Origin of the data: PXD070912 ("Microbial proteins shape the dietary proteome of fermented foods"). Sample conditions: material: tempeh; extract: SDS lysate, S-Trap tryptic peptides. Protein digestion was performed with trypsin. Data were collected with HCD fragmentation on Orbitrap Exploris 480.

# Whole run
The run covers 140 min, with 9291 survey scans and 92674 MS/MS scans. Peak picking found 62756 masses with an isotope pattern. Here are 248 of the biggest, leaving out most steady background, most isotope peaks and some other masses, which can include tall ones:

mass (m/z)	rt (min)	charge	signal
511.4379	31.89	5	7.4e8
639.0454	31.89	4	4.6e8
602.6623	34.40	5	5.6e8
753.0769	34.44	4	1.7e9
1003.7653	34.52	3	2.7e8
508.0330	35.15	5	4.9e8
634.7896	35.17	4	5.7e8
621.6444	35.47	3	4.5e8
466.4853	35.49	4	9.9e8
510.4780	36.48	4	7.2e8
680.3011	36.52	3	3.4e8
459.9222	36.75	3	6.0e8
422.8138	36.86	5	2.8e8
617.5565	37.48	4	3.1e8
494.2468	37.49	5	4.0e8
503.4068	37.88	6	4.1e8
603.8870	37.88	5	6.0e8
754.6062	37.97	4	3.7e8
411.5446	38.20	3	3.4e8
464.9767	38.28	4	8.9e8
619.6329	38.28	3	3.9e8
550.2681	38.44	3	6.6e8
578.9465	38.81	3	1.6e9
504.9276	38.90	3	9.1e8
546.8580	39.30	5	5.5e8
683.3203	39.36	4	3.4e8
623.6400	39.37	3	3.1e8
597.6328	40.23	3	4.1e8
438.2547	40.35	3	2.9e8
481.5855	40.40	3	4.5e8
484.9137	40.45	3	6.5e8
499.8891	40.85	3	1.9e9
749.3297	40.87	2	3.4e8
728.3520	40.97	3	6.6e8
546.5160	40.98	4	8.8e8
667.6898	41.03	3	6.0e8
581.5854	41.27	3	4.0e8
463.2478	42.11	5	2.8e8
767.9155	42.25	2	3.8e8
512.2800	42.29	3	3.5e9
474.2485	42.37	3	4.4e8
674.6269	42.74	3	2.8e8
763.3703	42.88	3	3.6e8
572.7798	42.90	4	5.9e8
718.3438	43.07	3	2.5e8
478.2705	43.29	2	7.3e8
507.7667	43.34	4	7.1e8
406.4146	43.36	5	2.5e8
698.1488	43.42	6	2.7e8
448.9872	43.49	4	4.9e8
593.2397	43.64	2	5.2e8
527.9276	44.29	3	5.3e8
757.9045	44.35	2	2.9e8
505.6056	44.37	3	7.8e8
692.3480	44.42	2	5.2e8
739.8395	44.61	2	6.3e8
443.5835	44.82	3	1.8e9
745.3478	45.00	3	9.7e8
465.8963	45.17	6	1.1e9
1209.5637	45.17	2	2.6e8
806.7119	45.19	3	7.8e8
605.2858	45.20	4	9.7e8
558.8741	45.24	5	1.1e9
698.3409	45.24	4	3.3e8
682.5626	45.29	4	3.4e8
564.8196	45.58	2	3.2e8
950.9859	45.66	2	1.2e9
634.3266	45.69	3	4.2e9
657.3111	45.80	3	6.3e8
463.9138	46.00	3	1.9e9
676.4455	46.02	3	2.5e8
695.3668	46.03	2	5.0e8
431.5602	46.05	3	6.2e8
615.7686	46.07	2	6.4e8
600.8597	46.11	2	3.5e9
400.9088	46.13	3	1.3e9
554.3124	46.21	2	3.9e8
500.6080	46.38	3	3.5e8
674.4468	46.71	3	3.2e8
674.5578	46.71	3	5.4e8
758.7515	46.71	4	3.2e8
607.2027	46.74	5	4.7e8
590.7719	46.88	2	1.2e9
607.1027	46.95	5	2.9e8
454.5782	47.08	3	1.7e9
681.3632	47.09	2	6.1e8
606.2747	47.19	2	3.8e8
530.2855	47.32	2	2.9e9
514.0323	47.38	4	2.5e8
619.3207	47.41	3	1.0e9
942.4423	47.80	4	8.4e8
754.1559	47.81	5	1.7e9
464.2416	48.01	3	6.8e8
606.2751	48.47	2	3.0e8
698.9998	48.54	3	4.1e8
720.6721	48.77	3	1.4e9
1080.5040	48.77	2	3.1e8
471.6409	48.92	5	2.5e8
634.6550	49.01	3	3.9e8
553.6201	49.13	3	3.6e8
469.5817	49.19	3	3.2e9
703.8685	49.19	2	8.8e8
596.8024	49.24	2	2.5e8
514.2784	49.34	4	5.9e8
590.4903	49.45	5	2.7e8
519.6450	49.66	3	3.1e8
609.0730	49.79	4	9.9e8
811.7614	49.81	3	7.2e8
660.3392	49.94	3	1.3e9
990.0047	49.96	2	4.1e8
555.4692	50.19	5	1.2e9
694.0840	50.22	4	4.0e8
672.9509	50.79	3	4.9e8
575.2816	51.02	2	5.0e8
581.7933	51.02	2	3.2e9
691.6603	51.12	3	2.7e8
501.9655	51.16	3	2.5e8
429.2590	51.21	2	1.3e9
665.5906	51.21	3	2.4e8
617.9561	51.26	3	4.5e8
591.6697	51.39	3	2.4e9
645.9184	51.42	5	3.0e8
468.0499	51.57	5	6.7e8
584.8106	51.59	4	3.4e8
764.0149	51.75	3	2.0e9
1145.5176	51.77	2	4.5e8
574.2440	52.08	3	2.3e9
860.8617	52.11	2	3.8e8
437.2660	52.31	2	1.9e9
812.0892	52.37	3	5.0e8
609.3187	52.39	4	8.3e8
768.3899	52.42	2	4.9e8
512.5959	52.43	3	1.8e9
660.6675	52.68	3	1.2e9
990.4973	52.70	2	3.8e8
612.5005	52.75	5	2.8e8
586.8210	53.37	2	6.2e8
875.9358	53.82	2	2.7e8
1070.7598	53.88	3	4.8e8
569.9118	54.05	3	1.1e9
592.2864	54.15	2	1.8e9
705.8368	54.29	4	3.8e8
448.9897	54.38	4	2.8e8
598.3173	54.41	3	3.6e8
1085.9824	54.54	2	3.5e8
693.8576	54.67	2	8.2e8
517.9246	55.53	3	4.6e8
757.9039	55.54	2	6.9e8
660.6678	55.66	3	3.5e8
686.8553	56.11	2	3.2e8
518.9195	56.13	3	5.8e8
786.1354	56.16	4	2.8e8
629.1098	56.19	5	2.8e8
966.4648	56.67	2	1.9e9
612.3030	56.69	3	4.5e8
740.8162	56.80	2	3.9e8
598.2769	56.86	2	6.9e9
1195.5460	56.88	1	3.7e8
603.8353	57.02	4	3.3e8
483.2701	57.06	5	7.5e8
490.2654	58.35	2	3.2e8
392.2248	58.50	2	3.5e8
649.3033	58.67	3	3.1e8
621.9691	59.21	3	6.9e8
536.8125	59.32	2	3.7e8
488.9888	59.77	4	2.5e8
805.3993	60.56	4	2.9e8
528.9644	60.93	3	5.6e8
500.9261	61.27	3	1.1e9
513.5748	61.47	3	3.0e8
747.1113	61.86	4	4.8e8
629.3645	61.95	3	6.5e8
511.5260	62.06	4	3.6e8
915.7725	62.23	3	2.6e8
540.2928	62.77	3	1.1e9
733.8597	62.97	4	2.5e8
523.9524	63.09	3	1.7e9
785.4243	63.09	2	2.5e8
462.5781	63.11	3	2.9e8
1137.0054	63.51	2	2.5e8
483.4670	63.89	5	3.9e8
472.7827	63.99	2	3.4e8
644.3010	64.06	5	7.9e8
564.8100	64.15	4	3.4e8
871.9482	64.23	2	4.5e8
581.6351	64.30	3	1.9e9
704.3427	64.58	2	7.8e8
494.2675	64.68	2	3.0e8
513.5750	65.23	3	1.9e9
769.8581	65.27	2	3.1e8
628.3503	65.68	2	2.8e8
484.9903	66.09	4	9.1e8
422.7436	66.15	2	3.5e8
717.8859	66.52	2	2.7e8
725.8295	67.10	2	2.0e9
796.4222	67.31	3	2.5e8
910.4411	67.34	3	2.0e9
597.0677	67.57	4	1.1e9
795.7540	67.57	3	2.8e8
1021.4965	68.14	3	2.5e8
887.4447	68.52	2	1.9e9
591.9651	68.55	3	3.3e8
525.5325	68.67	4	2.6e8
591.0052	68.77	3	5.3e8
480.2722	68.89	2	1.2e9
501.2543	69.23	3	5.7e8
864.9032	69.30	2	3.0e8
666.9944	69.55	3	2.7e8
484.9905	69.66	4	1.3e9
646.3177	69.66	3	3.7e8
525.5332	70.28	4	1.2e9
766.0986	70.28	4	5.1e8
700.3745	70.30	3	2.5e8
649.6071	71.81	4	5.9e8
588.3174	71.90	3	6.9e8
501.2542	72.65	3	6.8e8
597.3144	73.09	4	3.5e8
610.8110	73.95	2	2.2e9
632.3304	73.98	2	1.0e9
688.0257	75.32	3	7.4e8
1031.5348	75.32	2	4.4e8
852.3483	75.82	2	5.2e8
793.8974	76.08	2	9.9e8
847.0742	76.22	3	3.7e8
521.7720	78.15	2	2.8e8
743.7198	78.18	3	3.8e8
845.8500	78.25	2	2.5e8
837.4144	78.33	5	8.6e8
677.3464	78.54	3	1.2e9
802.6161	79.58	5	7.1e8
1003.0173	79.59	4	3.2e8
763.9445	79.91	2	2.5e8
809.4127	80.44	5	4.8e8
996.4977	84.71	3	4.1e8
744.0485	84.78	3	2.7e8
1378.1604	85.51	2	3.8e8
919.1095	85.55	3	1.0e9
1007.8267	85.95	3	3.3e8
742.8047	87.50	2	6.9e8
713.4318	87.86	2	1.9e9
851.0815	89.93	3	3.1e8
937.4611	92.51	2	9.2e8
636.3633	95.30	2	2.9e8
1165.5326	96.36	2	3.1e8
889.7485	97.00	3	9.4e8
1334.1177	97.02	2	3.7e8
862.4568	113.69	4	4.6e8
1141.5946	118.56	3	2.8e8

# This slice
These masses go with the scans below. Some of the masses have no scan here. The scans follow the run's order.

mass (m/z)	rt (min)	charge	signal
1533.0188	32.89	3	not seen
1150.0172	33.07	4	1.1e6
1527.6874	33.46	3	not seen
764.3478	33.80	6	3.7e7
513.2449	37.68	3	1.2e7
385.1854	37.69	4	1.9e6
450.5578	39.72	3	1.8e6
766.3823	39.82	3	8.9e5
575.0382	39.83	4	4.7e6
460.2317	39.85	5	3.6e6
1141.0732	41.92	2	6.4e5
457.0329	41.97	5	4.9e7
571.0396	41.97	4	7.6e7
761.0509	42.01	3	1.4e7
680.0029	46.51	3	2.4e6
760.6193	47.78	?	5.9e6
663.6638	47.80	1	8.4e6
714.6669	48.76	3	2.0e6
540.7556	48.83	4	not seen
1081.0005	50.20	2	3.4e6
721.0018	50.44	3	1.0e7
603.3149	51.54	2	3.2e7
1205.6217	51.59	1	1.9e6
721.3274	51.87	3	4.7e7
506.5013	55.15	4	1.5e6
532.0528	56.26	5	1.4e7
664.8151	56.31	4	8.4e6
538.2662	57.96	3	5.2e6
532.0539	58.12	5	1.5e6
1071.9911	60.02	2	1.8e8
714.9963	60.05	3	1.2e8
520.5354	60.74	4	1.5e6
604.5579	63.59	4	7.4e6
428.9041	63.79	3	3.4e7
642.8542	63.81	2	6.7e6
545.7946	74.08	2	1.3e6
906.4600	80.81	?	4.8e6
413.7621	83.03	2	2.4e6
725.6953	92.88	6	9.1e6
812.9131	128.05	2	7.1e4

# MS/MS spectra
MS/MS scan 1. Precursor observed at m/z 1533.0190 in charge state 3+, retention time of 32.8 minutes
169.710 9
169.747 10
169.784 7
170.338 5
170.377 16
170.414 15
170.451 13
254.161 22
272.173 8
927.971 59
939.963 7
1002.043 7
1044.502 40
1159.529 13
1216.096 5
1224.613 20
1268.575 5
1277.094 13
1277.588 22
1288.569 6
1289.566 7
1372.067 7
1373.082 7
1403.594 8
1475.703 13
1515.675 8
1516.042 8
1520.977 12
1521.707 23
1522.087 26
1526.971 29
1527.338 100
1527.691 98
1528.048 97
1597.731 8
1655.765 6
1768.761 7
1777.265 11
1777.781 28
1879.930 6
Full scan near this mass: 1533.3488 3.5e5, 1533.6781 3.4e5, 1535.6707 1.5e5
Peak labels: 272.173 -> y2, 927.971 -> y15(2+), 1224.613 -> y20(2+), 1475.703 -> y24(2+), 1597.731 -> y26(2+), 1777.265 -> y29(2+), 254.161 -> b2, 1044.502 -> b9, 1159.529 -> b10, 1288.569 -> b11, 1403.594 -> b12, 1372.067 -> b23(2+), 1216.096 -> y20-NH3(2+), 1768.761 -> y29-NH3(2+), 1527.338 -> parent-NH3(3+), 1289.566 -> b11 iso1, 1777.781 -> y29(2+) iso1
Proposed sequence: RPSHGKHEDDEDEDEEEDQPRPDHP[Oxidation]PQRPSRPEQQEPR, very weak, 10% / RPSHGKHEDDEDEDEEEDQPRPDHPP[Oxidation]QRPSRPEQQEPR, very weak, 10% / RPSHGKHEDDEDEDEEEDQPRPDHPPQRP[Oxidation]SRPEQQEPR, very weak, 10% / RPSHGKHEDDEDEDEEEDQPRPDHPPQRPSRP[Oxidation]EQQEPR, very weak, 10%
The fragments leave the site open.

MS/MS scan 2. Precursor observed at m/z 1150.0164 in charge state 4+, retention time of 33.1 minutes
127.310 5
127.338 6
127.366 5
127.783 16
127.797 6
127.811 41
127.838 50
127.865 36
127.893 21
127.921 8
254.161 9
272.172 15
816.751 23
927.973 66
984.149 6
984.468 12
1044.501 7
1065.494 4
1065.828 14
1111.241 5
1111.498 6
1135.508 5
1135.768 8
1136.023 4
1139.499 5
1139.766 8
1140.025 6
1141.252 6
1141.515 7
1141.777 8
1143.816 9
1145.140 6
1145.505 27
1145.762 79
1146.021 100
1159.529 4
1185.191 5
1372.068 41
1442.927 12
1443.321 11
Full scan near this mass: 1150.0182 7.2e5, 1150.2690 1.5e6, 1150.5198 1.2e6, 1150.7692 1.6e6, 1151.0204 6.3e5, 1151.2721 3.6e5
Peak labels: 272.172 -> y2, 927.973 -> y15(2+), 816.751 -> y20(3+), 1065.494 -> y26(3+), 1185.191 -> y29(3+), 254.161 -> b2, 1044.501 -> b9, 1159.529 -> b10, 1372.068 -> b23(2+), 1141.515 -> b10-H2O, 1145.505 -> parent-H2O(4+), 1145.762 -> parent-NH3(4+), 1065.828 -> y26(3+) iso1, 1146.021 -> parent-NH3(4+) iso1
Proposed sequence: RPSHGKHEDDEDEDEEEDQPRPDHP[Oxidation]PQRPSRPEQQEPR, very weak, 10% / RPSHGKHEDDEDEDEEEDQPRPDHPP[Oxidation]QRPSRPEQQEPR, very weak, 10% / RPSHGKHEDDEDEDEEEDQPRPDHPPQRP[Oxidation]SRPEQQEPR, very weak, 10% / RPSHGKHEDDEDEDEEEDQPRPDHPPQRPSRP[Oxidation]EQQEPR, very weak, 10%
The fragments leave the site open.

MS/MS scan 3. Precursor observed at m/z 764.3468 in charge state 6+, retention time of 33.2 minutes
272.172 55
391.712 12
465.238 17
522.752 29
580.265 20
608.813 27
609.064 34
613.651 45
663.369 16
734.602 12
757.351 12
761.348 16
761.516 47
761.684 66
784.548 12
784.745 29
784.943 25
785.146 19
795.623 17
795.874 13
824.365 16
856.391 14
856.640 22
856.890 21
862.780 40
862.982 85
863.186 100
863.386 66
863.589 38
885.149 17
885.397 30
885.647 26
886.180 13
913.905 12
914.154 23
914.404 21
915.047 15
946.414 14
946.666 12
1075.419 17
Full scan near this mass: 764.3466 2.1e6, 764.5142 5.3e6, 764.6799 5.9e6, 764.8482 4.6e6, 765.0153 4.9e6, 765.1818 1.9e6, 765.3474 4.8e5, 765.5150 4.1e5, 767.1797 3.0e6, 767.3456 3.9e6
Peak labels: 272.172 -> y2, 613.651 -> y15(3+), 663.369 -> b6, 465.238 -> b8(2+), 522.752 -> b9(2+), 580.265 -> b10(2+), 1075.419 -> b18(2+), 915.047 -> b23(3+), 391.712 -> b7-H2O(2+), 761.348 -> parent-H2O(6+), 761.516 -> parent-H2O(6+) iso1, 761.684 -> parent-H2O(6+) iso2
Proposed sequence: RPSHGKHEDDEDEDEEEDQPRPDHPPQRPSRPEQQEPR, weak, 60%

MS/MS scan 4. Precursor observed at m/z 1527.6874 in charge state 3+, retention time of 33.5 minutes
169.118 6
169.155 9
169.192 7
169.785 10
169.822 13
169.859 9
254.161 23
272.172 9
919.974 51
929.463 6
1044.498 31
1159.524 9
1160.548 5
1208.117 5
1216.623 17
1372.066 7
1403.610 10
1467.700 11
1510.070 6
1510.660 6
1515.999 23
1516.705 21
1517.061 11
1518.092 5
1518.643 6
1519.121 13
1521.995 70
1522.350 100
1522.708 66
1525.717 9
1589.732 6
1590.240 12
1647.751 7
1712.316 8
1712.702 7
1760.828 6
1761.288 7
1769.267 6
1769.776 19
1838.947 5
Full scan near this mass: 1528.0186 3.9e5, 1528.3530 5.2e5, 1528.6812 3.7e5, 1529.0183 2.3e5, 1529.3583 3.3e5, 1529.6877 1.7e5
Peak labels: 272.172 -> y2, 1838.947 -> y15, 919.974 -> y15(2+), 1216.623 -> y20(2+), 1467.700 -> y24(2+), 1589.732 -> y26(2+), 1769.267 -> y29(2+), 254.161 -> b2, 929.463 -> b8, 1044.498 -> b9, 1159.524 -> b10, 1403.610 -> b12, 1372.066 -> b23(2+), 1208.117 -> y20-NH3(2+), 1516.705 -> y25-NH3(2+), 1521.995 -> parent-NH3(3+), 1590.240 -> y26(2+) iso1, 1769.776 -> y29(2+) iso1
Proposed sequence: RPSHGKHEDDEDEDEEEDQPRPDHPPQRPSRPEQQEPR, weak, 60%

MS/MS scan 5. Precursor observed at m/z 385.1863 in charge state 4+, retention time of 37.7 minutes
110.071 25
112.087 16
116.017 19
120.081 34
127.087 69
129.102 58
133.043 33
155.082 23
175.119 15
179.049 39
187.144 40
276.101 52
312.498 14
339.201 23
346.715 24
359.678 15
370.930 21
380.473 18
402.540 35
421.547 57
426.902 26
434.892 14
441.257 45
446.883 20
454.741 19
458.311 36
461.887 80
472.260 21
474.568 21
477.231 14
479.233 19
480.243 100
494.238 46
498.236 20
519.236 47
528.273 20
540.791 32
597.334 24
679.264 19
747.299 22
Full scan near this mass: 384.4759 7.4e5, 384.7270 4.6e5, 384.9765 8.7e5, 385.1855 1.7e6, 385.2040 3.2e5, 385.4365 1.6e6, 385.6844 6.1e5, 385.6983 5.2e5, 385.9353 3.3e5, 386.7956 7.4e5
Peak labels: 179.049 -> y1, 276.101 -> y2, 519.236 -> y4, 679.264 -> y5, 461.887 -> y10(3+), 494.238 -> y11(3+), 370.930 -> y11(4+), 155.082 -> b2, 421.547 -> b10(3+), 127.087 -> a2, 112.087 -> imm. R-NH3, 120.081 -> imm. F, 133.043 -> imm. C(cam)
Proposed sequence: GPLRKC[Carbamidomethyl]FC[Carbamidomethyl]SRPC[Carbamidomethyl], very strong, 99%

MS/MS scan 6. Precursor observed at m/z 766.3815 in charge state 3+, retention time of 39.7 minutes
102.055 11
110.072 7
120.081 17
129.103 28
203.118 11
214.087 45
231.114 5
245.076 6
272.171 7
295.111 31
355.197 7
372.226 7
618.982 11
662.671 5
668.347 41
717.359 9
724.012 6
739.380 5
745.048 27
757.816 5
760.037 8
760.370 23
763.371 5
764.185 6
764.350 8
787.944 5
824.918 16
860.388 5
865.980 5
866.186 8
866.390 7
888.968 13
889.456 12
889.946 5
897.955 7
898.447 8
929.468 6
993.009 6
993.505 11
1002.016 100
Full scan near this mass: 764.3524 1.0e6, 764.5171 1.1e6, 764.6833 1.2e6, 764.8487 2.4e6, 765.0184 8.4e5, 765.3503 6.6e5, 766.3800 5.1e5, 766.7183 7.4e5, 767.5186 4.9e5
Peak labels: 372.226 -> y3, 824.918 -> y14(2+), 888.968 -> y15(2+), 1002.016 -> y17(2+), 668.347 -> y17(3+), 717.359 -> y18(3+), 295.111 -> b2, 764.350 -> b13(2+), 129.103 -> y1-H2O, 355.197 -> y3-NH3, 993.009 -> y17-H2O(2+), 993.505 -> y17-NH3(2+), 231.114 -> b2-CH4SO, 745.048 -> parent-CH4SO(3+), 760.370 -> parent-H2O(3+), 102.055 -> imm. E, 120.081 -> imm. F
Proposed sequence: FM[Oxidation]PEKGSAEYEELRKNPQK, strong, 90%

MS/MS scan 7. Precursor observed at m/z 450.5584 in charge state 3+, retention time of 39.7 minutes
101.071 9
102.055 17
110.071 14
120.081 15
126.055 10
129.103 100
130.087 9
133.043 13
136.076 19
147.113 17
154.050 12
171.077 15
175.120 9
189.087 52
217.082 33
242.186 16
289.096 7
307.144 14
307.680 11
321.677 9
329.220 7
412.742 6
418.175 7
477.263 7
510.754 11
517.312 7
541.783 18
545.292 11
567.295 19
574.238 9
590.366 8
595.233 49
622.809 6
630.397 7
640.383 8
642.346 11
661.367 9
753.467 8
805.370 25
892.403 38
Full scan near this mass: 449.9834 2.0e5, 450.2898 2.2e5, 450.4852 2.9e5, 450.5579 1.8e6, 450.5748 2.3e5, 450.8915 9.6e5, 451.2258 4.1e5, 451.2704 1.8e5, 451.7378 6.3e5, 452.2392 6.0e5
Peak labels: 147.113 -> y1, 307.144 -> y2, 595.233 -> y4, 805.370 -> y6, 892.403 -> y7, 510.754 -> y8(2+), 567.295 -> y9(2+), 217.082 -> b2, 545.292 -> b5, 642.346 -> b6, 321.677 -> b6(2+), 129.103 -> y1-H2O, 130.087 -> y1-NH3, 418.175 -> y3-NH3, 622.809 -> y10-H2O(2+), 189.087 -> a2, 242.186 -> internal-LK, 289.096 -> internal-C[Carbamidomethyl]Q, 329.220 -> internal-LKS, 101.071 -> imm. Q, 102.055 -> imm. E, 133.043 -> imm. C(cam)
Proposed sequence: SELKSPIC[Carbamidomethyl]QC[Carbamidomethyl]K, very strong, 99%

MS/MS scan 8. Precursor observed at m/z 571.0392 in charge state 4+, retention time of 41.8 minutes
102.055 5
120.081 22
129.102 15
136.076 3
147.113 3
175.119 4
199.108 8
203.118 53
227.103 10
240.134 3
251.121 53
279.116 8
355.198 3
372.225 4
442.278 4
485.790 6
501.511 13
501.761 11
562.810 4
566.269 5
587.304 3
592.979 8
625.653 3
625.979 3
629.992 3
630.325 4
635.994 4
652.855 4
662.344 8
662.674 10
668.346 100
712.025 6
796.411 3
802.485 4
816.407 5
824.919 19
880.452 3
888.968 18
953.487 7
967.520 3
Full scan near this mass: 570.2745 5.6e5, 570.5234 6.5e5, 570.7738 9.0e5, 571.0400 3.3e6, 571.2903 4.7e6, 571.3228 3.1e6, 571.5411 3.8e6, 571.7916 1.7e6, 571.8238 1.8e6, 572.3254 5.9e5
Relative to scan 6, the neutral mass is about 15.99 Da lighter. Recurring here: scan 6's y3, y14(2+), y15(2+) and y17(3+). Shifted by that mass, divided by the ion's charge: that scan's b2 to 279.116, y18(3+) to 712.025.
Peak labels: 147.113 -> y1, 372.225 -> y3, 442.278 -> y7(2+), 652.855 -> y10(2+), 796.411 -> y13(2+), 824.919 -> y14(2+), 888.968 -> y15(2+), 592.979 -> y15(3+), 953.487 -> y16(2+), 635.994 -> y16(3+), 668.346 -> y17(3+), 501.511 -> y17(4+), 712.025 -> y18(3+), 279.116 -> b2, 129.102 -> y1-H2O, 355.198 -> y3-NH3, 562.810 -> y9-NH3(2+), 816.407 -> y14-NH3(2+), 880.452 -> y15-NH3(2+), 251.121 -> a2, 199.108 -> internal-PE-CO, 227.103 -> internal-PE, 102.055 -> imm. E, 120.081 -> imm. F, 136.076 -> imm. Y, 501.761 -> y17(4+) iso1
Proposed sequence: FMPEKGSAEYEELRKNPQK, very strong, 99%

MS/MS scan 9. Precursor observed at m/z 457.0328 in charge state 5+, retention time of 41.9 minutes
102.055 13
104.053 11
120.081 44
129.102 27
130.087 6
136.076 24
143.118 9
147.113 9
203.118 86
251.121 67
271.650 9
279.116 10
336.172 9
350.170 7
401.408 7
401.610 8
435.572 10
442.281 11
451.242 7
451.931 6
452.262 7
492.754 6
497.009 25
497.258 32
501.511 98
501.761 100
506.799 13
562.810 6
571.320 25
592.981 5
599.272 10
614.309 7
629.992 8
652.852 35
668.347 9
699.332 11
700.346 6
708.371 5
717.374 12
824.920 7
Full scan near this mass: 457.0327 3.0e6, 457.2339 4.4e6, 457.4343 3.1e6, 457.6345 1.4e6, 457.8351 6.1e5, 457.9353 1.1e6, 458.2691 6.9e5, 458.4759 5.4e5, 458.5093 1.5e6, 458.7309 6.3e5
The same neutral mass as scan 8, at another charge and at about the same time. Recurring here: scan 8's b2, y1, y7(2+), y10(2+), y14(2+), y15(3+) and y17(3+).
Peak labels: 147.113 -> y1, 442.281 -> y7(2+), 506.799 -> y8(2+), 571.320 -> y9(2+), 652.852 -> y10(2+), 435.572 -> y10(3+), 717.374 -> y11(2+), 824.920 -> y14(2+), 592.981 -> y15(3+), 668.347 -> y17(3+), 401.408 -> y17(5+), 279.116 -> b2, 129.102 -> y1-H2O, 130.087 -> y1-NH3, 562.810 -> y9-NH3(2+), 708.371 -> y11-H2O(2+), 251.121 -> a2, 102.055 -> imm. E, 104.053 -> imm. M, 120.081 -> imm. F, 136.076 -> imm. Y, 401.610 -> y17(5+) iso1
Proposed sequence: FMPEKGSAEYEELRKNPQK, very strong, 99%

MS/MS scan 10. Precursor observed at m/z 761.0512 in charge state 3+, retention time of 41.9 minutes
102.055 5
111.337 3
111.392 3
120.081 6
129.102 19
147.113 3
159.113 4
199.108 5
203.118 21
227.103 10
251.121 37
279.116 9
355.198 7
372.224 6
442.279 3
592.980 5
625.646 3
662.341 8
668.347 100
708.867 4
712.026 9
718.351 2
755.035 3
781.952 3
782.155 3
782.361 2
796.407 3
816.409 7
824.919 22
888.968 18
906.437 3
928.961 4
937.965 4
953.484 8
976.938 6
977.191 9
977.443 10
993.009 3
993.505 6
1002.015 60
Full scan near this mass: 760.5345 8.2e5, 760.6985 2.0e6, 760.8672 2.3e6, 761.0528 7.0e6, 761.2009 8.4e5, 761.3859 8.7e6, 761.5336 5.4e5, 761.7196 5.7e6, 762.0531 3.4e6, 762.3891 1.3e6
Same neutral mass as scan 8, in a different charge state and at about the same time. The peaks in common include that scan's y3, y7(2+), y13(2+), y14(2+), y15(2+), y16(2+), y17(3+) and y18(3+).
Peak labels: 147.113 -> y1, 372.224 -> y3, 442.279 -> y7(2+), 796.407 -> y13(2+), 824.919 -> y14(2+), 888.968 -> y15(2+), 953.484 -> y16(2+), 1002.015 -> y17(2+), 668.347 -> y17(3+), 712.026 -> y18(3+), 279.116 -> b2, 977.443 -> b9, 129.102 -> y1-H2O, 355.198 -> y3-NH3, 708.867 -> y11-NH3(2+), 816.409 -> y14-NH3(2+), 993.009 -> y17-H2O(2+), 993.505 -> y17-NH3(2+), 251.121 -> a2, 199.108 -> internal-PE-CO, 227.103 -> internal-PE, 102.055 -> imm. E, 120.081 -> imm. F
Proposed sequence: FMPEKGSAEYEELRKNPQK, very strong, 99%

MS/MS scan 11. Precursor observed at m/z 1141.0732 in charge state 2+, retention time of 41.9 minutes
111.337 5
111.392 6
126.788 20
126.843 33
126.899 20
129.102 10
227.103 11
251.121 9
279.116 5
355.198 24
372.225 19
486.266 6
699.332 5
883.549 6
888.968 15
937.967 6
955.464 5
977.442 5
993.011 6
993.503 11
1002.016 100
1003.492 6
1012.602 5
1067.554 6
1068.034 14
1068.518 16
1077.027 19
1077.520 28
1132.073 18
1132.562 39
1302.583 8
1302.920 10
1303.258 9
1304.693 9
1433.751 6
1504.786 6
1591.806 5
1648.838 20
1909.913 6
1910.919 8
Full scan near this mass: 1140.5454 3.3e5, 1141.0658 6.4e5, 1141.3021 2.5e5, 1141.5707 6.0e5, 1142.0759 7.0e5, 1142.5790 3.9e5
Same neutral mass as scan 10, at another charge and at about the same time. Shared peaks include scan 10's b2, b9, y3, y15(2+) and y17(2+).
Peak labels: 372.225 -> y3, 486.266 -> y4, 883.549 -> y7, 1012.602 -> y8, 1304.693 -> y10, 1433.751 -> y11, 1504.786 -> y12, 1591.806 -> y13, 1648.838 -> y14, 888.968 -> y15(2+), 1002.016 -> y17(2+), 1067.554 -> y18(2+), 279.116 -> b2, 977.442 -> b9, 1909.913 -> b16, 955.464 -> b16(2+), 1068.034 -> b18(2+), 129.102 -> y1-H2O, 355.198 -> y3-NH3, 993.011 -> y17-H2O(2+), 993.503 -> y17-NH3(2+), 251.121 -> a2, 1132.073 -> parent-H2O(2+), 1132.562 -> parent-NH3(2+), 227.103 -> internal-PE, 1910.919 -> b16 iso1
Proposed sequence: FMPEKGSAEYEELRKNPQK, very strong, 99%

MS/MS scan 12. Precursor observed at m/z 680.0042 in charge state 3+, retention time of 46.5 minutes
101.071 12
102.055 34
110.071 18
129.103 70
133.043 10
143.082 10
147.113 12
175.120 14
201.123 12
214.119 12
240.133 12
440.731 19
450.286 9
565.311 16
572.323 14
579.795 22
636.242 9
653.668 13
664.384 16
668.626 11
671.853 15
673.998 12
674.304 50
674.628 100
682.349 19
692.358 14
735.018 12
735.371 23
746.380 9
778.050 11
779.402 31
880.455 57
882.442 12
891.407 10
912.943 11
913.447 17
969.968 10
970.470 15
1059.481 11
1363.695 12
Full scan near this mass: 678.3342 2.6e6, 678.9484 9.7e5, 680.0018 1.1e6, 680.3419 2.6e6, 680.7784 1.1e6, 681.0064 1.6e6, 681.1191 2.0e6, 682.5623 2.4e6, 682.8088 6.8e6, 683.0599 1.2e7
Peak labels: 175.120 -> y1, 450.286 -> y3, 565.311 -> y4, 664.384 -> y5, 779.402 -> y6, 880.455 -> y7, 440.731 -> y7(2+), 1363.695 -> y12, 682.349 -> y12(2+), 912.943 -> y16(2+), 969.968 -> y17(2+), 214.119 -> b2, 1059.481 -> b10, 673.998 -> parent-H2O(3+), 102.055 -> imm. E, 913.447 -> y16(2+) iso1, 970.470 -> y17(2+) iso1
Proposed sequence: VNDM[Oxidation]AKPEASVTDVDFKR, very strong, 99%

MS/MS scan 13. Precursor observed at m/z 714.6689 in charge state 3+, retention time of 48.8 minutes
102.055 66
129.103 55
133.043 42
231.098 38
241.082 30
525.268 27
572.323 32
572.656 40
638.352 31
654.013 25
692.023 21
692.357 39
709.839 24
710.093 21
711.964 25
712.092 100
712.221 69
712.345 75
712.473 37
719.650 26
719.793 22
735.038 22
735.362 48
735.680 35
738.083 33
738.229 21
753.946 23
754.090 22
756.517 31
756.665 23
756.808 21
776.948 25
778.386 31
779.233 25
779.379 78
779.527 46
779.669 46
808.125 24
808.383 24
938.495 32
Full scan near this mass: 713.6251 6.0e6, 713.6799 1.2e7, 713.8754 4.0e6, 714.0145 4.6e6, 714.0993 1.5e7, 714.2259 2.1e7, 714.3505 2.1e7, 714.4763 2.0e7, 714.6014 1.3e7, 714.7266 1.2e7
Peak labels: 525.268 -> y5, 638.352 -> y6, 938.495 -> y10, 129.103 -> y1-H2O, 709.839 -> y14-NH3(2+), 102.055 -> imm. E
Proposed sequence: QGQHQQQE[Dehydrated]EEGGSVLSGFSK, very weak, 10% / QGQHQQQEE[Dehydrated]EGGSVLSGFSK, very weak, 10% / QGQHQQQEEE[Dehydrated]GGSVLSGFSK, very weak, 10%
The fragments leave the site open.

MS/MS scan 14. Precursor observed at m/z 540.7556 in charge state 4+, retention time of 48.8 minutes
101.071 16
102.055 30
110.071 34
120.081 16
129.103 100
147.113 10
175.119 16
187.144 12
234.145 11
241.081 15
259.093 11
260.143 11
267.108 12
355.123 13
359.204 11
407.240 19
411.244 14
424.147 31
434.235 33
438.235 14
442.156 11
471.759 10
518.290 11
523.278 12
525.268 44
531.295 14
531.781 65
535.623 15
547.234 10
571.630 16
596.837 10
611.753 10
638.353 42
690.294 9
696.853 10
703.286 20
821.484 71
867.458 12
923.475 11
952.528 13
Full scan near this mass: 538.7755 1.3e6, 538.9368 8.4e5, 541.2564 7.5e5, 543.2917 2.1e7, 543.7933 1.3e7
Peak labels: 147.113 -> y1, 234.145 -> y2, 438.235 -> y4, 525.268 -> y5, 638.353 -> y6, 547.234 -> b9(2+), 611.753 -> b10(2+), 129.103 -> y1-H2O, 690.294 -> b6-NH3, 703.286 -> b13-H2O(2+), 101.071 -> a1, 102.055 -> imm. E, 110.071 -> imm. H, 120.081 -> imm. F
Proposed sequence: QGQHQQQEEEGGSVLSGFSK, strong, 90%

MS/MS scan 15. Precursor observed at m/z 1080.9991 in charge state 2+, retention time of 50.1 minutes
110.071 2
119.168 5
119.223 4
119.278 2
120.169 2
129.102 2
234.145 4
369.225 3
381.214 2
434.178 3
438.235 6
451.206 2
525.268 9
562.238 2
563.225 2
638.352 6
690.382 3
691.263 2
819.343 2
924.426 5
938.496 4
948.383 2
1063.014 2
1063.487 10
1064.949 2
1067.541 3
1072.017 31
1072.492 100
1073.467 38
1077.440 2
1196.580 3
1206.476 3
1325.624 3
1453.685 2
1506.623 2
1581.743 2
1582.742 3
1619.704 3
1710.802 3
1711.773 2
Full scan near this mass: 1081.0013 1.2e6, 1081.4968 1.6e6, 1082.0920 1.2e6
Compared with scan 14, this peptide measures about 0.99 Da heavier. Recurring here: scan 14's y2, y4, y5 and y6.
Peak labels: 234.145 -> y2, 381.214 -> y3, 438.235 -> y4, 525.268 -> y5, 638.352 -> y6, 938.496 -> y10, 1067.541 -> y11, 1196.580 -> y12, 1325.624 -> y13, 1453.685 -> y14, 1581.743 -> y15, 924.426 -> y17(2+), 451.206 -> b4, 129.102 -> y1-H2O, 434.178 -> b4-NH3, 562.238 -> b5-H2O, 563.225 -> b5-NH3, 819.343 -> b7-NH3, 948.383 -> b8-NH3, 1206.476 -> b10-NH3, 1506.623 -> b14-NH3, 1619.704 -> b15-NH3, 110.071 -> imm. H, 1582.742 -> y15 iso1
Proposed sequence: QGQHQ[Deamidated]QQEEEGGSVLSGFSK, strong, 95%

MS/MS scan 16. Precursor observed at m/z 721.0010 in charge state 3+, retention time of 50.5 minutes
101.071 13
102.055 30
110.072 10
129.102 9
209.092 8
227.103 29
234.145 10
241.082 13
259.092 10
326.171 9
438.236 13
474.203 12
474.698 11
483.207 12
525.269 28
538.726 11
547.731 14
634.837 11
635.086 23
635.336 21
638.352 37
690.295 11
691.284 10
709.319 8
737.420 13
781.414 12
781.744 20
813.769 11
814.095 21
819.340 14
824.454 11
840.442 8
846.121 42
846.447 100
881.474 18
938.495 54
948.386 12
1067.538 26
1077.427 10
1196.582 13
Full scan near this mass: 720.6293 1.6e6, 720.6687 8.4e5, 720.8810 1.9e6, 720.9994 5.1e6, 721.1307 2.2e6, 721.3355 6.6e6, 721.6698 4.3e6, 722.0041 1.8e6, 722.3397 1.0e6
Peak labels: 234.145 -> y2, 438.236 -> y4, 525.269 -> y5, 638.352 -> y6, 737.420 -> y7, 824.454 -> y8, 881.474 -> y9, 938.495 -> y10, 1067.538 -> y11, 1196.582 -> y12, 483.207 -> b8(2+), 547.731 -> b9(2+), 129.102 -> y1-H2O, 690.295 -> b6-H2O, 691.284 -> b6-NH3, 819.340 -> b7-NH3, 948.386 -> b8-NH3, 474.203 -> b8-H2O(2+), 474.698 -> b8-NH3(2+), 1077.427 -> b9-NH3, 538.726 -> b9-H2O(2+), 101.071 -> a1, 241.082 -> internal-EE-H2O, 259.092 -> internal-EE, 102.055 -> imm. E, 110.072 -> imm. H
Proposed sequence: QGQHQ[Deamidated]QQEEEGGSVLSGFSK, very weak, 35% / QGQ[Deamidated]HQQQEEEGGSVLSGFSK, very weak, 30% / QGQHQQ[Deamidated]QEEEGGSVLSGFSK, very weak, 30%
The fragments leave the site open.

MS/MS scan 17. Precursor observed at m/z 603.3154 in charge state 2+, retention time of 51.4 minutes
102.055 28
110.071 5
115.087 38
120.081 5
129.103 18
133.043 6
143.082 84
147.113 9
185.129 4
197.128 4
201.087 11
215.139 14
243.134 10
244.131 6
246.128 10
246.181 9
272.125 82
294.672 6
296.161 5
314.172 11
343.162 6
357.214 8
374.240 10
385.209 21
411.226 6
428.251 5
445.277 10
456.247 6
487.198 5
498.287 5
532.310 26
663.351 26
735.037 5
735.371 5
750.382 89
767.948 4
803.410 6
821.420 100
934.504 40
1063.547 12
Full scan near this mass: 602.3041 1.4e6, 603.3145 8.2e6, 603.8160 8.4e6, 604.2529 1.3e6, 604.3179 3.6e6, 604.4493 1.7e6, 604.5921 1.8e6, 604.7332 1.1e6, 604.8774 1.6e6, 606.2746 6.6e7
Peak labels: 147.113 -> y1, 246.181 -> y2, 374.240 -> y4, 445.277 -> y5, 532.310 -> y6, 663.351 -> y7, 750.382 -> y8, 821.420 -> y9, 934.504 -> y10, 1063.547 -> y11, 143.082 -> b2, 272.125 -> b3, 385.209 -> b4, 456.247 -> b5, 129.103 -> y1-H2O, 357.214 -> y4-NH3, 428.251 -> y5-NH3, 803.410 -> y9-H2O, 115.087 -> a2, 244.131 -> a3, 185.129 -> internal-LA, 201.087 -> internal-AE, 215.139 -> internal-EL-CO, 243.134 -> internal-EL, 296.161 -> internal-AEL-H2O, 314.172 -> internal-AEL, 102.055 -> imm. E
Proposed sequence: AAELASMSAGAVK, very strong, 99%

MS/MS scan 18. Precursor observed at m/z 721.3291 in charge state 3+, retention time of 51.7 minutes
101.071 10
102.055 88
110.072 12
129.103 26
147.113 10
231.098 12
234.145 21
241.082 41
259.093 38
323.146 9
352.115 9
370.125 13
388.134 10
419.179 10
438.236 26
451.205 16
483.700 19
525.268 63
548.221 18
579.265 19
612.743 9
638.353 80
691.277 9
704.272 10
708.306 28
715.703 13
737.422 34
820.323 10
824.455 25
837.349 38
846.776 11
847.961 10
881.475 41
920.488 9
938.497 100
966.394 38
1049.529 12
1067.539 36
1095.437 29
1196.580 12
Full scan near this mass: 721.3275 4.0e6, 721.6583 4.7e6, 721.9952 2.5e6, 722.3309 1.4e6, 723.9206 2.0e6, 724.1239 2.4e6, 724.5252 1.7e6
Compared with scan 15, the neutral mass is about 0.98 Da heavier. Shared peaks include that scan's b4, y2, y4, y5, y6, y10, y11 and y12.
Peak labels: 147.113 -> y1, 234.145 -> y2, 438.236 -> y4, 525.268 -> y5, 638.353 -> y6, 737.422 -> y7, 824.455 -> y8, 881.475 -> y9, 938.497 -> y10, 1067.539 -> y11, 1196.580 -> y12, 451.205 -> b4, 579.265 -> b5, 708.306 -> b6, 837.349 -> b7, 419.179 -> b7(2+), 966.394 -> b8, 483.700 -> b8(2+), 1095.437 -> b9, 548.221 -> b9(2+), 612.743 -> b10(2+), 129.103 -> y1-H2O, 920.488 -> y10-H2O, 1049.529 -> y11-H2O, 691.277 -> b6-NH3, 820.323 -> b7-NH3, 704.272 -> b13-H2O(2+), 101.071 -> a1, 231.098 -> internal-Q[Deamidated]Q[Deamidated]-CO, 259.093 -> internal-Q[Deamidated]Q[Deamidated], 323.146 -> internal-GQH, 370.125 -> internal-Q[Deamidated]Q[Deamidated]E-H2O, 388.134 -> internal-Q[Deamidated]Q[Deamidated]E, 102.055 -> imm. E, 110.072 -> imm. H
Proposed sequence: QGQHQQ[Deamidated]Q[Deamidated]EEEGGSVLSGFSK, strong, 90%

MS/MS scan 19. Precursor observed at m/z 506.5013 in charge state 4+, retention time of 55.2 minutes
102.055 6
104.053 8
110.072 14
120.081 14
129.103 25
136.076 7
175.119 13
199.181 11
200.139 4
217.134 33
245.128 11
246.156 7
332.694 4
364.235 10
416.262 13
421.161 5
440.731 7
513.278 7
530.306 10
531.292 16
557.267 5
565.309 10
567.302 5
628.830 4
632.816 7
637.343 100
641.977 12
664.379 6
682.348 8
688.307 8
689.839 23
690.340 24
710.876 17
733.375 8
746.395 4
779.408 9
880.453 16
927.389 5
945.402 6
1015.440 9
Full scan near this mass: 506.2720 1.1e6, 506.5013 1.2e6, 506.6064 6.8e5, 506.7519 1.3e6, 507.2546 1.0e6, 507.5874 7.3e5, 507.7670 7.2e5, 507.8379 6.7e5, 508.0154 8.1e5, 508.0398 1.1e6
Compared with scan 12, the neutral mass is about 15.01 Da lighter. Recurring here: that scan's y1, y4, y5, y6, y7, y7(2+) and y12(2+).
Peak labels: 175.119 -> y1, 565.309 -> y4, 664.379 -> y5, 332.694 -> y5(2+), 779.408 -> y6, 880.453 -> y7, 440.731 -> y7(2+), 682.348 -> y12(2+), 746.395 -> y13(2+), 641.977 -> y17(3+), 217.134 -> y3-NH3(2+), 102.055 -> imm. E, 104.053 -> imm. M, 120.081 -> imm. F
Proposed sequence: VN[Deamidated]DMAKPEASVTDVDFKR, moderate, 80% / VNDMAKPEASVTDVDFKR with an M+1 precursor, very weak, 5%
The 1 Da shift has two readings: isotope or deamidation.

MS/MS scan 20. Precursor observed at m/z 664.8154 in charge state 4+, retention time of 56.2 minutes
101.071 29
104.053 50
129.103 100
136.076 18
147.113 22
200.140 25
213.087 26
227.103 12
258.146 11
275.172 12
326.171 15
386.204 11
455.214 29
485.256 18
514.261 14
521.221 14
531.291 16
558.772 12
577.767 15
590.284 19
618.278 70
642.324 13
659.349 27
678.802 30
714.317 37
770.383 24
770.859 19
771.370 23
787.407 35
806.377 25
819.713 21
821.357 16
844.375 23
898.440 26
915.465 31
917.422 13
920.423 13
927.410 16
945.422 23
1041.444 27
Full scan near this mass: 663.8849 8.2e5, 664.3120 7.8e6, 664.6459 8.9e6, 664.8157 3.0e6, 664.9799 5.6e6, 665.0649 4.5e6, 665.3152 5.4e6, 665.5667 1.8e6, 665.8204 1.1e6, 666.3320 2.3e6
Peak labels: 821.357 -> y6, 1041.444 -> y8, 521.221 -> y8(2+), 577.767 -> y9(2+), 678.802 -> y11(2+), 714.317 -> y12(2+), 770.859 -> y13(2+), 806.377 -> y14(2+), 920.423 -> y16(2+), 819.713 -> y22(3+), 200.140 -> b2, 558.772 -> b11(2+), 642.324 -> b13-NH3(2+), 104.053 -> imm. M, 136.076 -> imm. Y
Proposed sequence: AKTSDAKDPMAIASDLGYDENC[Carbamidomethyl]KR, strong, 90%

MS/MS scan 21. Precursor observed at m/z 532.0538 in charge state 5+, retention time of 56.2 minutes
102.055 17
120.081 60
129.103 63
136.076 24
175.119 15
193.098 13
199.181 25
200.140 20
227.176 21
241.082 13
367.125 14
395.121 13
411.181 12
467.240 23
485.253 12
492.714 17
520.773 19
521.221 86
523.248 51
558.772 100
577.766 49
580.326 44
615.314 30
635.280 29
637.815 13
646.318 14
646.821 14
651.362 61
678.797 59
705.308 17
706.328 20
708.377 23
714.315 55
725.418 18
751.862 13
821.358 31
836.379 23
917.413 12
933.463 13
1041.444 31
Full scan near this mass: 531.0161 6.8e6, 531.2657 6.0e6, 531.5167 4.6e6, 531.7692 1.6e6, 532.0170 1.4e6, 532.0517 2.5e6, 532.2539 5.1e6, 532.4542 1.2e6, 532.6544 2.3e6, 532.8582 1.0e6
Same neutral mass as scan 20, in a different charge state and at about the same time. The peaks in common include scan 20's b2, b11(2+), y6, y8, y8(2+), y9(2+), y11(2+) and y12(2+).
Peak labels: 175.119 -> y1, 706.328 -> y5, 821.358 -> y6, 411.181 -> y6(2+), 492.714 -> y7(2+), 1041.444 -> y8, 521.221 -> y8(2+), 577.766 -> y9(2+), 635.280 -> y10(2+), 678.797 -> y11(2+), 714.315 -> y12(2+), 200.140 -> b2, 523.248 -> b10(2+), 558.772 -> b11(2+), 615.314 -> b12(2+), 751.862 -> b15(2+), 705.308 -> y12-H2O(2+), 102.055 -> imm. E, 136.076 -> imm. Y
Proposed sequence: AKTSDAKDPMAIASDLGYDENC[Carbamidomethyl]KR, very strong, 99%

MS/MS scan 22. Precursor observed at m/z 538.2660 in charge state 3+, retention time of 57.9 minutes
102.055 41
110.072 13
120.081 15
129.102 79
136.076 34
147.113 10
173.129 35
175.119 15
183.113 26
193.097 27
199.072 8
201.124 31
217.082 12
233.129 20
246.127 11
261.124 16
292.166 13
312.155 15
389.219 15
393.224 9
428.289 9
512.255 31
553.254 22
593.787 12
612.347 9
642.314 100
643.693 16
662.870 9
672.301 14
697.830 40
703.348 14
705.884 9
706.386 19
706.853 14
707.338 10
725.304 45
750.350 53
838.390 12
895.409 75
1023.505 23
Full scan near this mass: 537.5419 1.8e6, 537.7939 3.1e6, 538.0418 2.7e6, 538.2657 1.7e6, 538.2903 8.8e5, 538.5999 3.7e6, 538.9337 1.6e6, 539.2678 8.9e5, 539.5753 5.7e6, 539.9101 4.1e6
Peak labels: 175.119 -> y1, 393.224 -> y3, 553.254 -> y4, 725.304 -> y6, 838.390 -> y7, 895.409 -> y8, 1023.505 -> y9, 512.255 -> y9(2+), 593.787 -> y10(2+), 642.314 -> y11(2+), 750.350 -> y13(2+), 201.124 -> b2, 697.830 -> y12-H2O(2+), 183.113 -> b2-H2O, 312.155 -> b3-H2O, 173.129 -> a2, 199.072 -> internal-SE-H2O, 217.082 -> internal-SE, 233.129 -> internal-PY-CO, 261.124 -> internal-PY, 292.166 -> internal-YK, 389.219 -> internal-PYK, 102.055 -> imm. E, 120.081 -> imm. F, 136.076 -> imm. Y
Proposed sequence: LSEPYKGIGDC[Carbamidomethyl]FAR, very strong, 99%

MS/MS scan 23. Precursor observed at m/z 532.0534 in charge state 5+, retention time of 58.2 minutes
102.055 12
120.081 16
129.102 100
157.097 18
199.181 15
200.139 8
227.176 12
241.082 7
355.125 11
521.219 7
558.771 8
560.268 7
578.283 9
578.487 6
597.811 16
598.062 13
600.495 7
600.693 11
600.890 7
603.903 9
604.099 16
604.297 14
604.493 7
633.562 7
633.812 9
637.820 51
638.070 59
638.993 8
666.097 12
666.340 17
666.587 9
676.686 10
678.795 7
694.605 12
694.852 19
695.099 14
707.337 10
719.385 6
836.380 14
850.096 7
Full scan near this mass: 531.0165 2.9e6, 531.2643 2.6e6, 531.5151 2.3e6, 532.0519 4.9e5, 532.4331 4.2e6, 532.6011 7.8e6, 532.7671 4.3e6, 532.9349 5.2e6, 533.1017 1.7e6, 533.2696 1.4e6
Same neutral mass as scan 20, in a different charge state, but 2 min later. The peaks in common include scan 20's b2, b11(2+), y8(2+) and y11(2+).
Peak labels: 521.219 -> y8(2+), 678.795 -> y11(2+), 200.139 -> b2, 558.771 -> b11(2+), 560.268 -> y4-NH3, 102.055 -> imm. E
Proposed sequence: AKTSDAKDPMAIASDLGYDENC[Carbamidomethyl]KR, weak, 60%

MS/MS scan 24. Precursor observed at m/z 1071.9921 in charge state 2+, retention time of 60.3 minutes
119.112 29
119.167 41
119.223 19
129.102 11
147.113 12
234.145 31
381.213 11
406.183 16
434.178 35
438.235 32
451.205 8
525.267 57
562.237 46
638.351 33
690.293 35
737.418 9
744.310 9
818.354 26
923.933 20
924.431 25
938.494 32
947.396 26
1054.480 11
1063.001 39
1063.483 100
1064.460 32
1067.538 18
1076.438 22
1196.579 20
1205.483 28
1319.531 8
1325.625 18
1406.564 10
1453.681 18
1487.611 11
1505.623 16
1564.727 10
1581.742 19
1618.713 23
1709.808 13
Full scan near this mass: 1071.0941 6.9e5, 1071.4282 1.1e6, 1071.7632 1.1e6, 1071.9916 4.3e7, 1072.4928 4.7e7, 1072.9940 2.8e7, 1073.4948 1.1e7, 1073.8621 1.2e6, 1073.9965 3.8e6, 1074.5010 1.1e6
Against scan 14, this peptide measures about 17.02 Da lighter. Recurring here: that scan's y1, y2, y4, y5 and y6.
Peak labels: 147.113 -> y1, 234.145 -> y2, 381.213 -> y3, 438.235 -> y4, 525.267 -> y5, 638.351 -> y6, 737.418 -> y7, 938.494 -> y10, 1067.538 -> y11, 1196.579 -> y12, 1325.625 -> y13, 1453.681 -> y14, 1581.742 -> y15, 1709.808 -> y16, 923.933 -> y17(2+), 434.178 -> b4, 562.237 -> b5, 690.293 -> b6, 818.354 -> b7, 947.396 -> b8, 1076.438 -> b9, 1205.483 -> b10, 1319.531 -> b12, 1406.564 -> b13, 1505.623 -> b14, 1618.713 -> b15, 129.102 -> y1-H2O, 1564.727 -> y15-NH3, 1487.611 -> b14-H2O, 744.310 -> b14-H2O(2+), 406.183 -> a4, 1063.483 -> parent-NH3(2+), 451.205 -> internal-GQHQ, 924.431 -> y17(2+) iso1
Proposed sequence: [Gln->pyro-Glu]-QGQHQQQEEEGGSVLSGFSK, very strong, 99%

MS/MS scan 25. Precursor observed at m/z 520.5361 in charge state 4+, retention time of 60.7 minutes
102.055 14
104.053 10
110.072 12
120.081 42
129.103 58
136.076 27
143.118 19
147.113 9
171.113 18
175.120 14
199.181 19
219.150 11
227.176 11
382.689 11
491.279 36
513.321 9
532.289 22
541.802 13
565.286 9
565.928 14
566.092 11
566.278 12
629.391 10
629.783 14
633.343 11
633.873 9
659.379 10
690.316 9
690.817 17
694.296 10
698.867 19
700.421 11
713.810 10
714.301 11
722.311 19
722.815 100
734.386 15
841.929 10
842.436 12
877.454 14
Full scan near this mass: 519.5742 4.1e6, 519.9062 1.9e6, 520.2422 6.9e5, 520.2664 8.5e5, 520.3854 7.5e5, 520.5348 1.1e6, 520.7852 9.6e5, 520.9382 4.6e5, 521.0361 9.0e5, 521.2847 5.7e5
Peak labels: 175.120 -> y1, 633.343 -> y11(2+), 698.867 -> y12(2+), 734.386 -> y13(2+), 841.929 -> y15(2+), 877.454 -> y16(2+), 227.176 -> b2, 199.181 -> a2, 104.053 -> imm. M, 136.076 -> imm. Y, 842.436 -> y15(2+) iso1
Proposed sequence: ILVANTAMDTDKVKIYGAR, strong, 90%

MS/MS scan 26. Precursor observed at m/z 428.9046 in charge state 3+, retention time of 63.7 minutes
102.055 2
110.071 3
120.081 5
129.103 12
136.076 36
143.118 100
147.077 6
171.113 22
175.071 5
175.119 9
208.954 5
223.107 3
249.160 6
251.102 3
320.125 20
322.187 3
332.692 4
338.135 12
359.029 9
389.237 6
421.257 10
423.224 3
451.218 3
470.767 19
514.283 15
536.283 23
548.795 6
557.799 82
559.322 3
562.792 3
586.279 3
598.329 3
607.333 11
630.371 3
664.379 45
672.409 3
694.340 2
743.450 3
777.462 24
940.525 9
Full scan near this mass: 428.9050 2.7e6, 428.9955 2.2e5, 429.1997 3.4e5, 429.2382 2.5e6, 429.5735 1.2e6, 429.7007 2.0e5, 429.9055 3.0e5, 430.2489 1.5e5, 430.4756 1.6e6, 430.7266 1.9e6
Peak labels: 175.119 -> y1, 322.187 -> y2, 421.257 -> y3, 536.283 -> y4, 664.379 -> y5, 332.692 -> y5(2+), 777.462 -> y6, 389.237 -> y6(2+), 940.525 -> y7, 470.767 -> y7(2+), 514.283 -> y8(2+), 557.799 -> y9(2+), 607.333 -> y10(2+), 171.113 -> b2, 548.795 -> y9-H2O(2+), 598.329 -> y10-H2O(2+), 143.118 -> a2, 423.224 -> parent-NH3(3+), 147.077 -> internal-SS-CO, 175.071 -> internal-SS, 223.107 -> internal-SY-CO, 251.102 -> internal-SY, 320.125 -> internal-SSY-H2O, 338.135 -> internal-SSY, 451.218 -> internal-SSYI, 120.081 -> imm. F, 136.076 -> imm. Y
Proposed sequence: AVSSYIKDVFR, very strong, 99%

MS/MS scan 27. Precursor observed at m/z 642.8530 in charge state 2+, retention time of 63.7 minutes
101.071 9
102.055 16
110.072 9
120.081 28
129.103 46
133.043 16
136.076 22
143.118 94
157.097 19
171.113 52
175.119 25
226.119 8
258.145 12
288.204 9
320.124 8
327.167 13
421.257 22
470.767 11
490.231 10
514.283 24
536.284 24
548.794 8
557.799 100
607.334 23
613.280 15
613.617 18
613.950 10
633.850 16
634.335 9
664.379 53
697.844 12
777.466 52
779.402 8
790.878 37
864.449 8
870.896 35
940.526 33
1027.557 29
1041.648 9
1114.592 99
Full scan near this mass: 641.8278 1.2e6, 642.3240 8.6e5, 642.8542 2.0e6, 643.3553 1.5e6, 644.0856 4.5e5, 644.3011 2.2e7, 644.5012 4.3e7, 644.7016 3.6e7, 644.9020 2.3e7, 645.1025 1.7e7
The same neutral mass as scan 26, at another charge and at about the same time. The peaks in common include scan 26's y4, y5, y6, y7, y7(2+), y8(2+), y9(2+) and y10(2+).
Peak labels: 175.119 -> y1, 421.257 -> y3, 536.284 -> y4, 664.379 -> y5, 777.466 -> y6, 940.526 -> y7, 470.767 -> y7(2+), 1027.557 -> y8, 514.283 -> y8(2+), 1114.592 -> y9, 557.799 -> y9(2+), 607.334 -> y10(2+), 171.113 -> b2, 258.145 -> b3, 864.449 -> b8, 548.794 -> y9-H2O(2+), 327.167 -> b4-H2O, 490.231 -> b5-H2O, 143.118 -> a2, 633.850 -> parent-H2O(2+), 634.335 -> parent-NH3(2+), 120.081 -> imm. F, 136.076 -> imm. Y
Proposed sequence: AVSSYIKDVFR, very strong, 99%

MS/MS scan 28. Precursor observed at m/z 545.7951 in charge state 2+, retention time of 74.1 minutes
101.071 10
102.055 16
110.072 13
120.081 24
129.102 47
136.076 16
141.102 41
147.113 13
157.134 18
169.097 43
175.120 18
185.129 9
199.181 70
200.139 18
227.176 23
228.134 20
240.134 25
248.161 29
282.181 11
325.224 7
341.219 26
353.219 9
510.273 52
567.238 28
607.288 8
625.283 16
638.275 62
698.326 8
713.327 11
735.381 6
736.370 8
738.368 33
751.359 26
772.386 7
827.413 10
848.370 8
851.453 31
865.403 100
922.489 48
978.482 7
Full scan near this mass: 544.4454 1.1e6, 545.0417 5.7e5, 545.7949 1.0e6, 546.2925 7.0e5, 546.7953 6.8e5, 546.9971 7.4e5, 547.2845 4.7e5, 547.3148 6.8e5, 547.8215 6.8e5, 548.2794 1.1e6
Peak labels: 147.113 -> y1, 248.161 -> y2, 625.283 -> y5, 738.368 -> y6, 851.453 -> y7, 922.489 -> y8, 510.273 -> y9(2+), 169.097 -> b2, 240.134 -> b3, 353.219 -> b4, 129.102 -> y1-H2O, 141.102 -> a2, 325.224 -> a4, 282.181 -> internal-PAL, 120.081 -> imm. F
Proposed sequence: APALLDFDTK, very strong, 99%

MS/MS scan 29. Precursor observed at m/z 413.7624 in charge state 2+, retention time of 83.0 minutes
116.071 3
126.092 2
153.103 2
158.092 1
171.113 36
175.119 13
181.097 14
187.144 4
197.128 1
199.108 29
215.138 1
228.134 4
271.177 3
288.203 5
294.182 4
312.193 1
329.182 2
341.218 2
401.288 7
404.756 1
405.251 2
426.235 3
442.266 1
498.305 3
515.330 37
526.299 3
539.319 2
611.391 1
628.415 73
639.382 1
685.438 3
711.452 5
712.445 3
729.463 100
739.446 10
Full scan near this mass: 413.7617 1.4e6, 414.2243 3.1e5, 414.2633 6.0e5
Peak labels: 175.119 -> y1, 288.203 -> y2, 401.288 -> y3, 515.330 -> y4, 628.415 -> y5, 729.463 -> y6, 199.108 -> b2, 312.193 -> b3, 426.235 -> b4, 539.319 -> b5, 158.092 -> y1-NH3, 271.177 -> y2-NH3, 498.305 -> y4-NH3, 611.391 -> y5-NH3, 711.452 -> y6-H2O, 181.097 -> b2-H2O, 294.182 -> b3-H2O, 171.113 -> a2, 404.756 -> parent-H2O(2+), 405.251 -> parent-NH3(2+), 187.144 -> internal-TI-CO, 197.128 -> internal-TI-H2O, 215.138 -> internal-TI, 228.134 -> internal-IN, 329.182 -> internal-TIN, 341.218 -> internal-INI, 442.266 -> internal-TINI
Proposed sequence: PTINILR, very strong, 99%

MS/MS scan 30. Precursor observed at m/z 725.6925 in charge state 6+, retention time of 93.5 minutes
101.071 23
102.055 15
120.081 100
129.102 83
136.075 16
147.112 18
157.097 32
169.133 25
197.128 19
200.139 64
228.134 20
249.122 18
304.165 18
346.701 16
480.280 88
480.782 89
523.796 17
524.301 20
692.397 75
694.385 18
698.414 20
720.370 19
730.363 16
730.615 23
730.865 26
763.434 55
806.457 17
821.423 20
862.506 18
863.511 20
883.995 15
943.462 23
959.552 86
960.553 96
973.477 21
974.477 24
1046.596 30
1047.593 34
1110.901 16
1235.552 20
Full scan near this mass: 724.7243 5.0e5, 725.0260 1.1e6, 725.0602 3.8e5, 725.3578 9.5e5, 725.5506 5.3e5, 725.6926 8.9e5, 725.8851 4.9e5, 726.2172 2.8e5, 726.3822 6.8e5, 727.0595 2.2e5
Peak labels: no ion series assigned
Proposed sequence: no peptide assigned
Seems to contain ions of: GVFTFEDETTSPVAPATLYK [z=3] - 147.112 -> y1, 157.097 -> b2, 304.165 -> b3, 692.397 -> y6, 763.434 -> y7, 862.506 -> y8, 959.552 -> y9

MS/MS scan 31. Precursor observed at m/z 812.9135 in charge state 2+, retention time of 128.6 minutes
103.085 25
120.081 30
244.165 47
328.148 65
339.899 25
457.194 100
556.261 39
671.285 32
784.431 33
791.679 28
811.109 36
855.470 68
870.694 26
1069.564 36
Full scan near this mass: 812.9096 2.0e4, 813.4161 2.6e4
Peak labels: 244.165 -> y2, 784.431 -> y9, 855.470 -> y10, 1069.564 -> y12, 328.148 -> b3, 457.194 -> b4, 556.261 -> b5, 671.285 -> b6
Proposed sequence: [Acetyl]-ADVEVDVAAAAAAGQPK, strong, 90%

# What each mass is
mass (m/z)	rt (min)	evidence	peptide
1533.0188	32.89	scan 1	RPSHGKHEDDEDEDEEEDQPRPDHP[Oxidation]PQRPSRPEQQEPR (only a guess)
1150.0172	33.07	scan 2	RPSHGKHEDDEDEDEEEDQPRPDHP[Oxidation]PQRPSRPEQQEPR (only a guess)
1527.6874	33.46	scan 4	RPSHGKHEDDEDEDEEEDQPRPDHPPQRPSRPEQQEPR (uncertain)
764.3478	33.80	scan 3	RPSHGKHEDDEDEDEEEDQPRPDHPPQRPSRPEQQEPR (uncertain)
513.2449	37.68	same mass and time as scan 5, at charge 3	GPLRKC[Carbamidomethyl]FC[Carbamidomethyl]SRPC[Carbamidomethyl]
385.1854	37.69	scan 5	GPLRKC[Carbamidomethyl]FC[Carbamidomethyl]SRPC[Carbamidomethyl]
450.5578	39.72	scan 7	SELKSPIC[Carbamidomethyl]QC[Carbamidomethyl]K
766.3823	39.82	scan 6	FM[Oxidation]PEKGSAEYEELRKNPQK
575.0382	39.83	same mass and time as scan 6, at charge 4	FM[Oxidation]PEKGSAEYEELRKNPQK
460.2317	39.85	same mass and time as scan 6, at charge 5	FM[Oxidation]PEKGSAEYEELRKNPQK
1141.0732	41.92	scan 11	FMPEKGSAEYEELRKNPQK
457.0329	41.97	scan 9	FMPEKGSAEYEELRKNPQK
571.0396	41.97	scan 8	FMPEKGSAEYEELRKNPQK
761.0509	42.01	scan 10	FMPEKGSAEYEELRKNPQK
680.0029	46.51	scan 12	VNDM[Oxidation]AKPEASVTDVDFKR
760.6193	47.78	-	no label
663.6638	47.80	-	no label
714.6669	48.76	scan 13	QGQHQQQE[Dehydrated]EEGGSVLSGFSK (only a guess)
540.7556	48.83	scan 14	QGQHQQQEEEGGSVLSGFSK
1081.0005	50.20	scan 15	QGQHQ[Deamidated]QQEEEGGSVLSGFSK
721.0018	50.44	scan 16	QGQHQ[Deamidated]QQEEEGGSVLSGFSK (site uncertain)
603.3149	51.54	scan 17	AAELASMSAGAVK
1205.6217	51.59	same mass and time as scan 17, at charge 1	AAELASMSAGAVK
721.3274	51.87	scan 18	QGQHQQ[Deamidated]Q[Deamidated]EEEGGSVLSGFSK
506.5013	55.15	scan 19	VN[Deamidated]DMAKPEASVTDVDFKR (uncertain)
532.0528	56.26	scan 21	AKTSDAKDPMAIASDLGYDENC[Carbamidomethyl]KR
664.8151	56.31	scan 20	AKTSDAKDPMAIASDLGYDENC[Carbamidomethyl]KR
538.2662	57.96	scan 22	LSEPYKGIGDC[Carbamidomethyl]FAR
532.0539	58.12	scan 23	AKTSDAKDPMAIASDLGYDENC[Carbamidomethyl]KR (uncertain)
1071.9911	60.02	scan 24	[Gln->pyro-Glu]-QGQHQQQEEEGGSVLSGFSK
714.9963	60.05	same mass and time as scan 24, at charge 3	[Gln->pyro-Glu]-QGQHQQQEEEGGSVLSGFSK
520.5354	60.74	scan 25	ILVANTAMDTDKVKIYGAR
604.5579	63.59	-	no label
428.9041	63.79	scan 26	AVSSYIKDVFR
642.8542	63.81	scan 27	AVSSYIKDVFR
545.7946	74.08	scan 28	APALLDFDTK
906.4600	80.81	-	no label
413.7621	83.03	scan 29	PTINILR
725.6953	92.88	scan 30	no label
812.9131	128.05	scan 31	[Acetyl]-ADVEVDVAAAAAAGQPK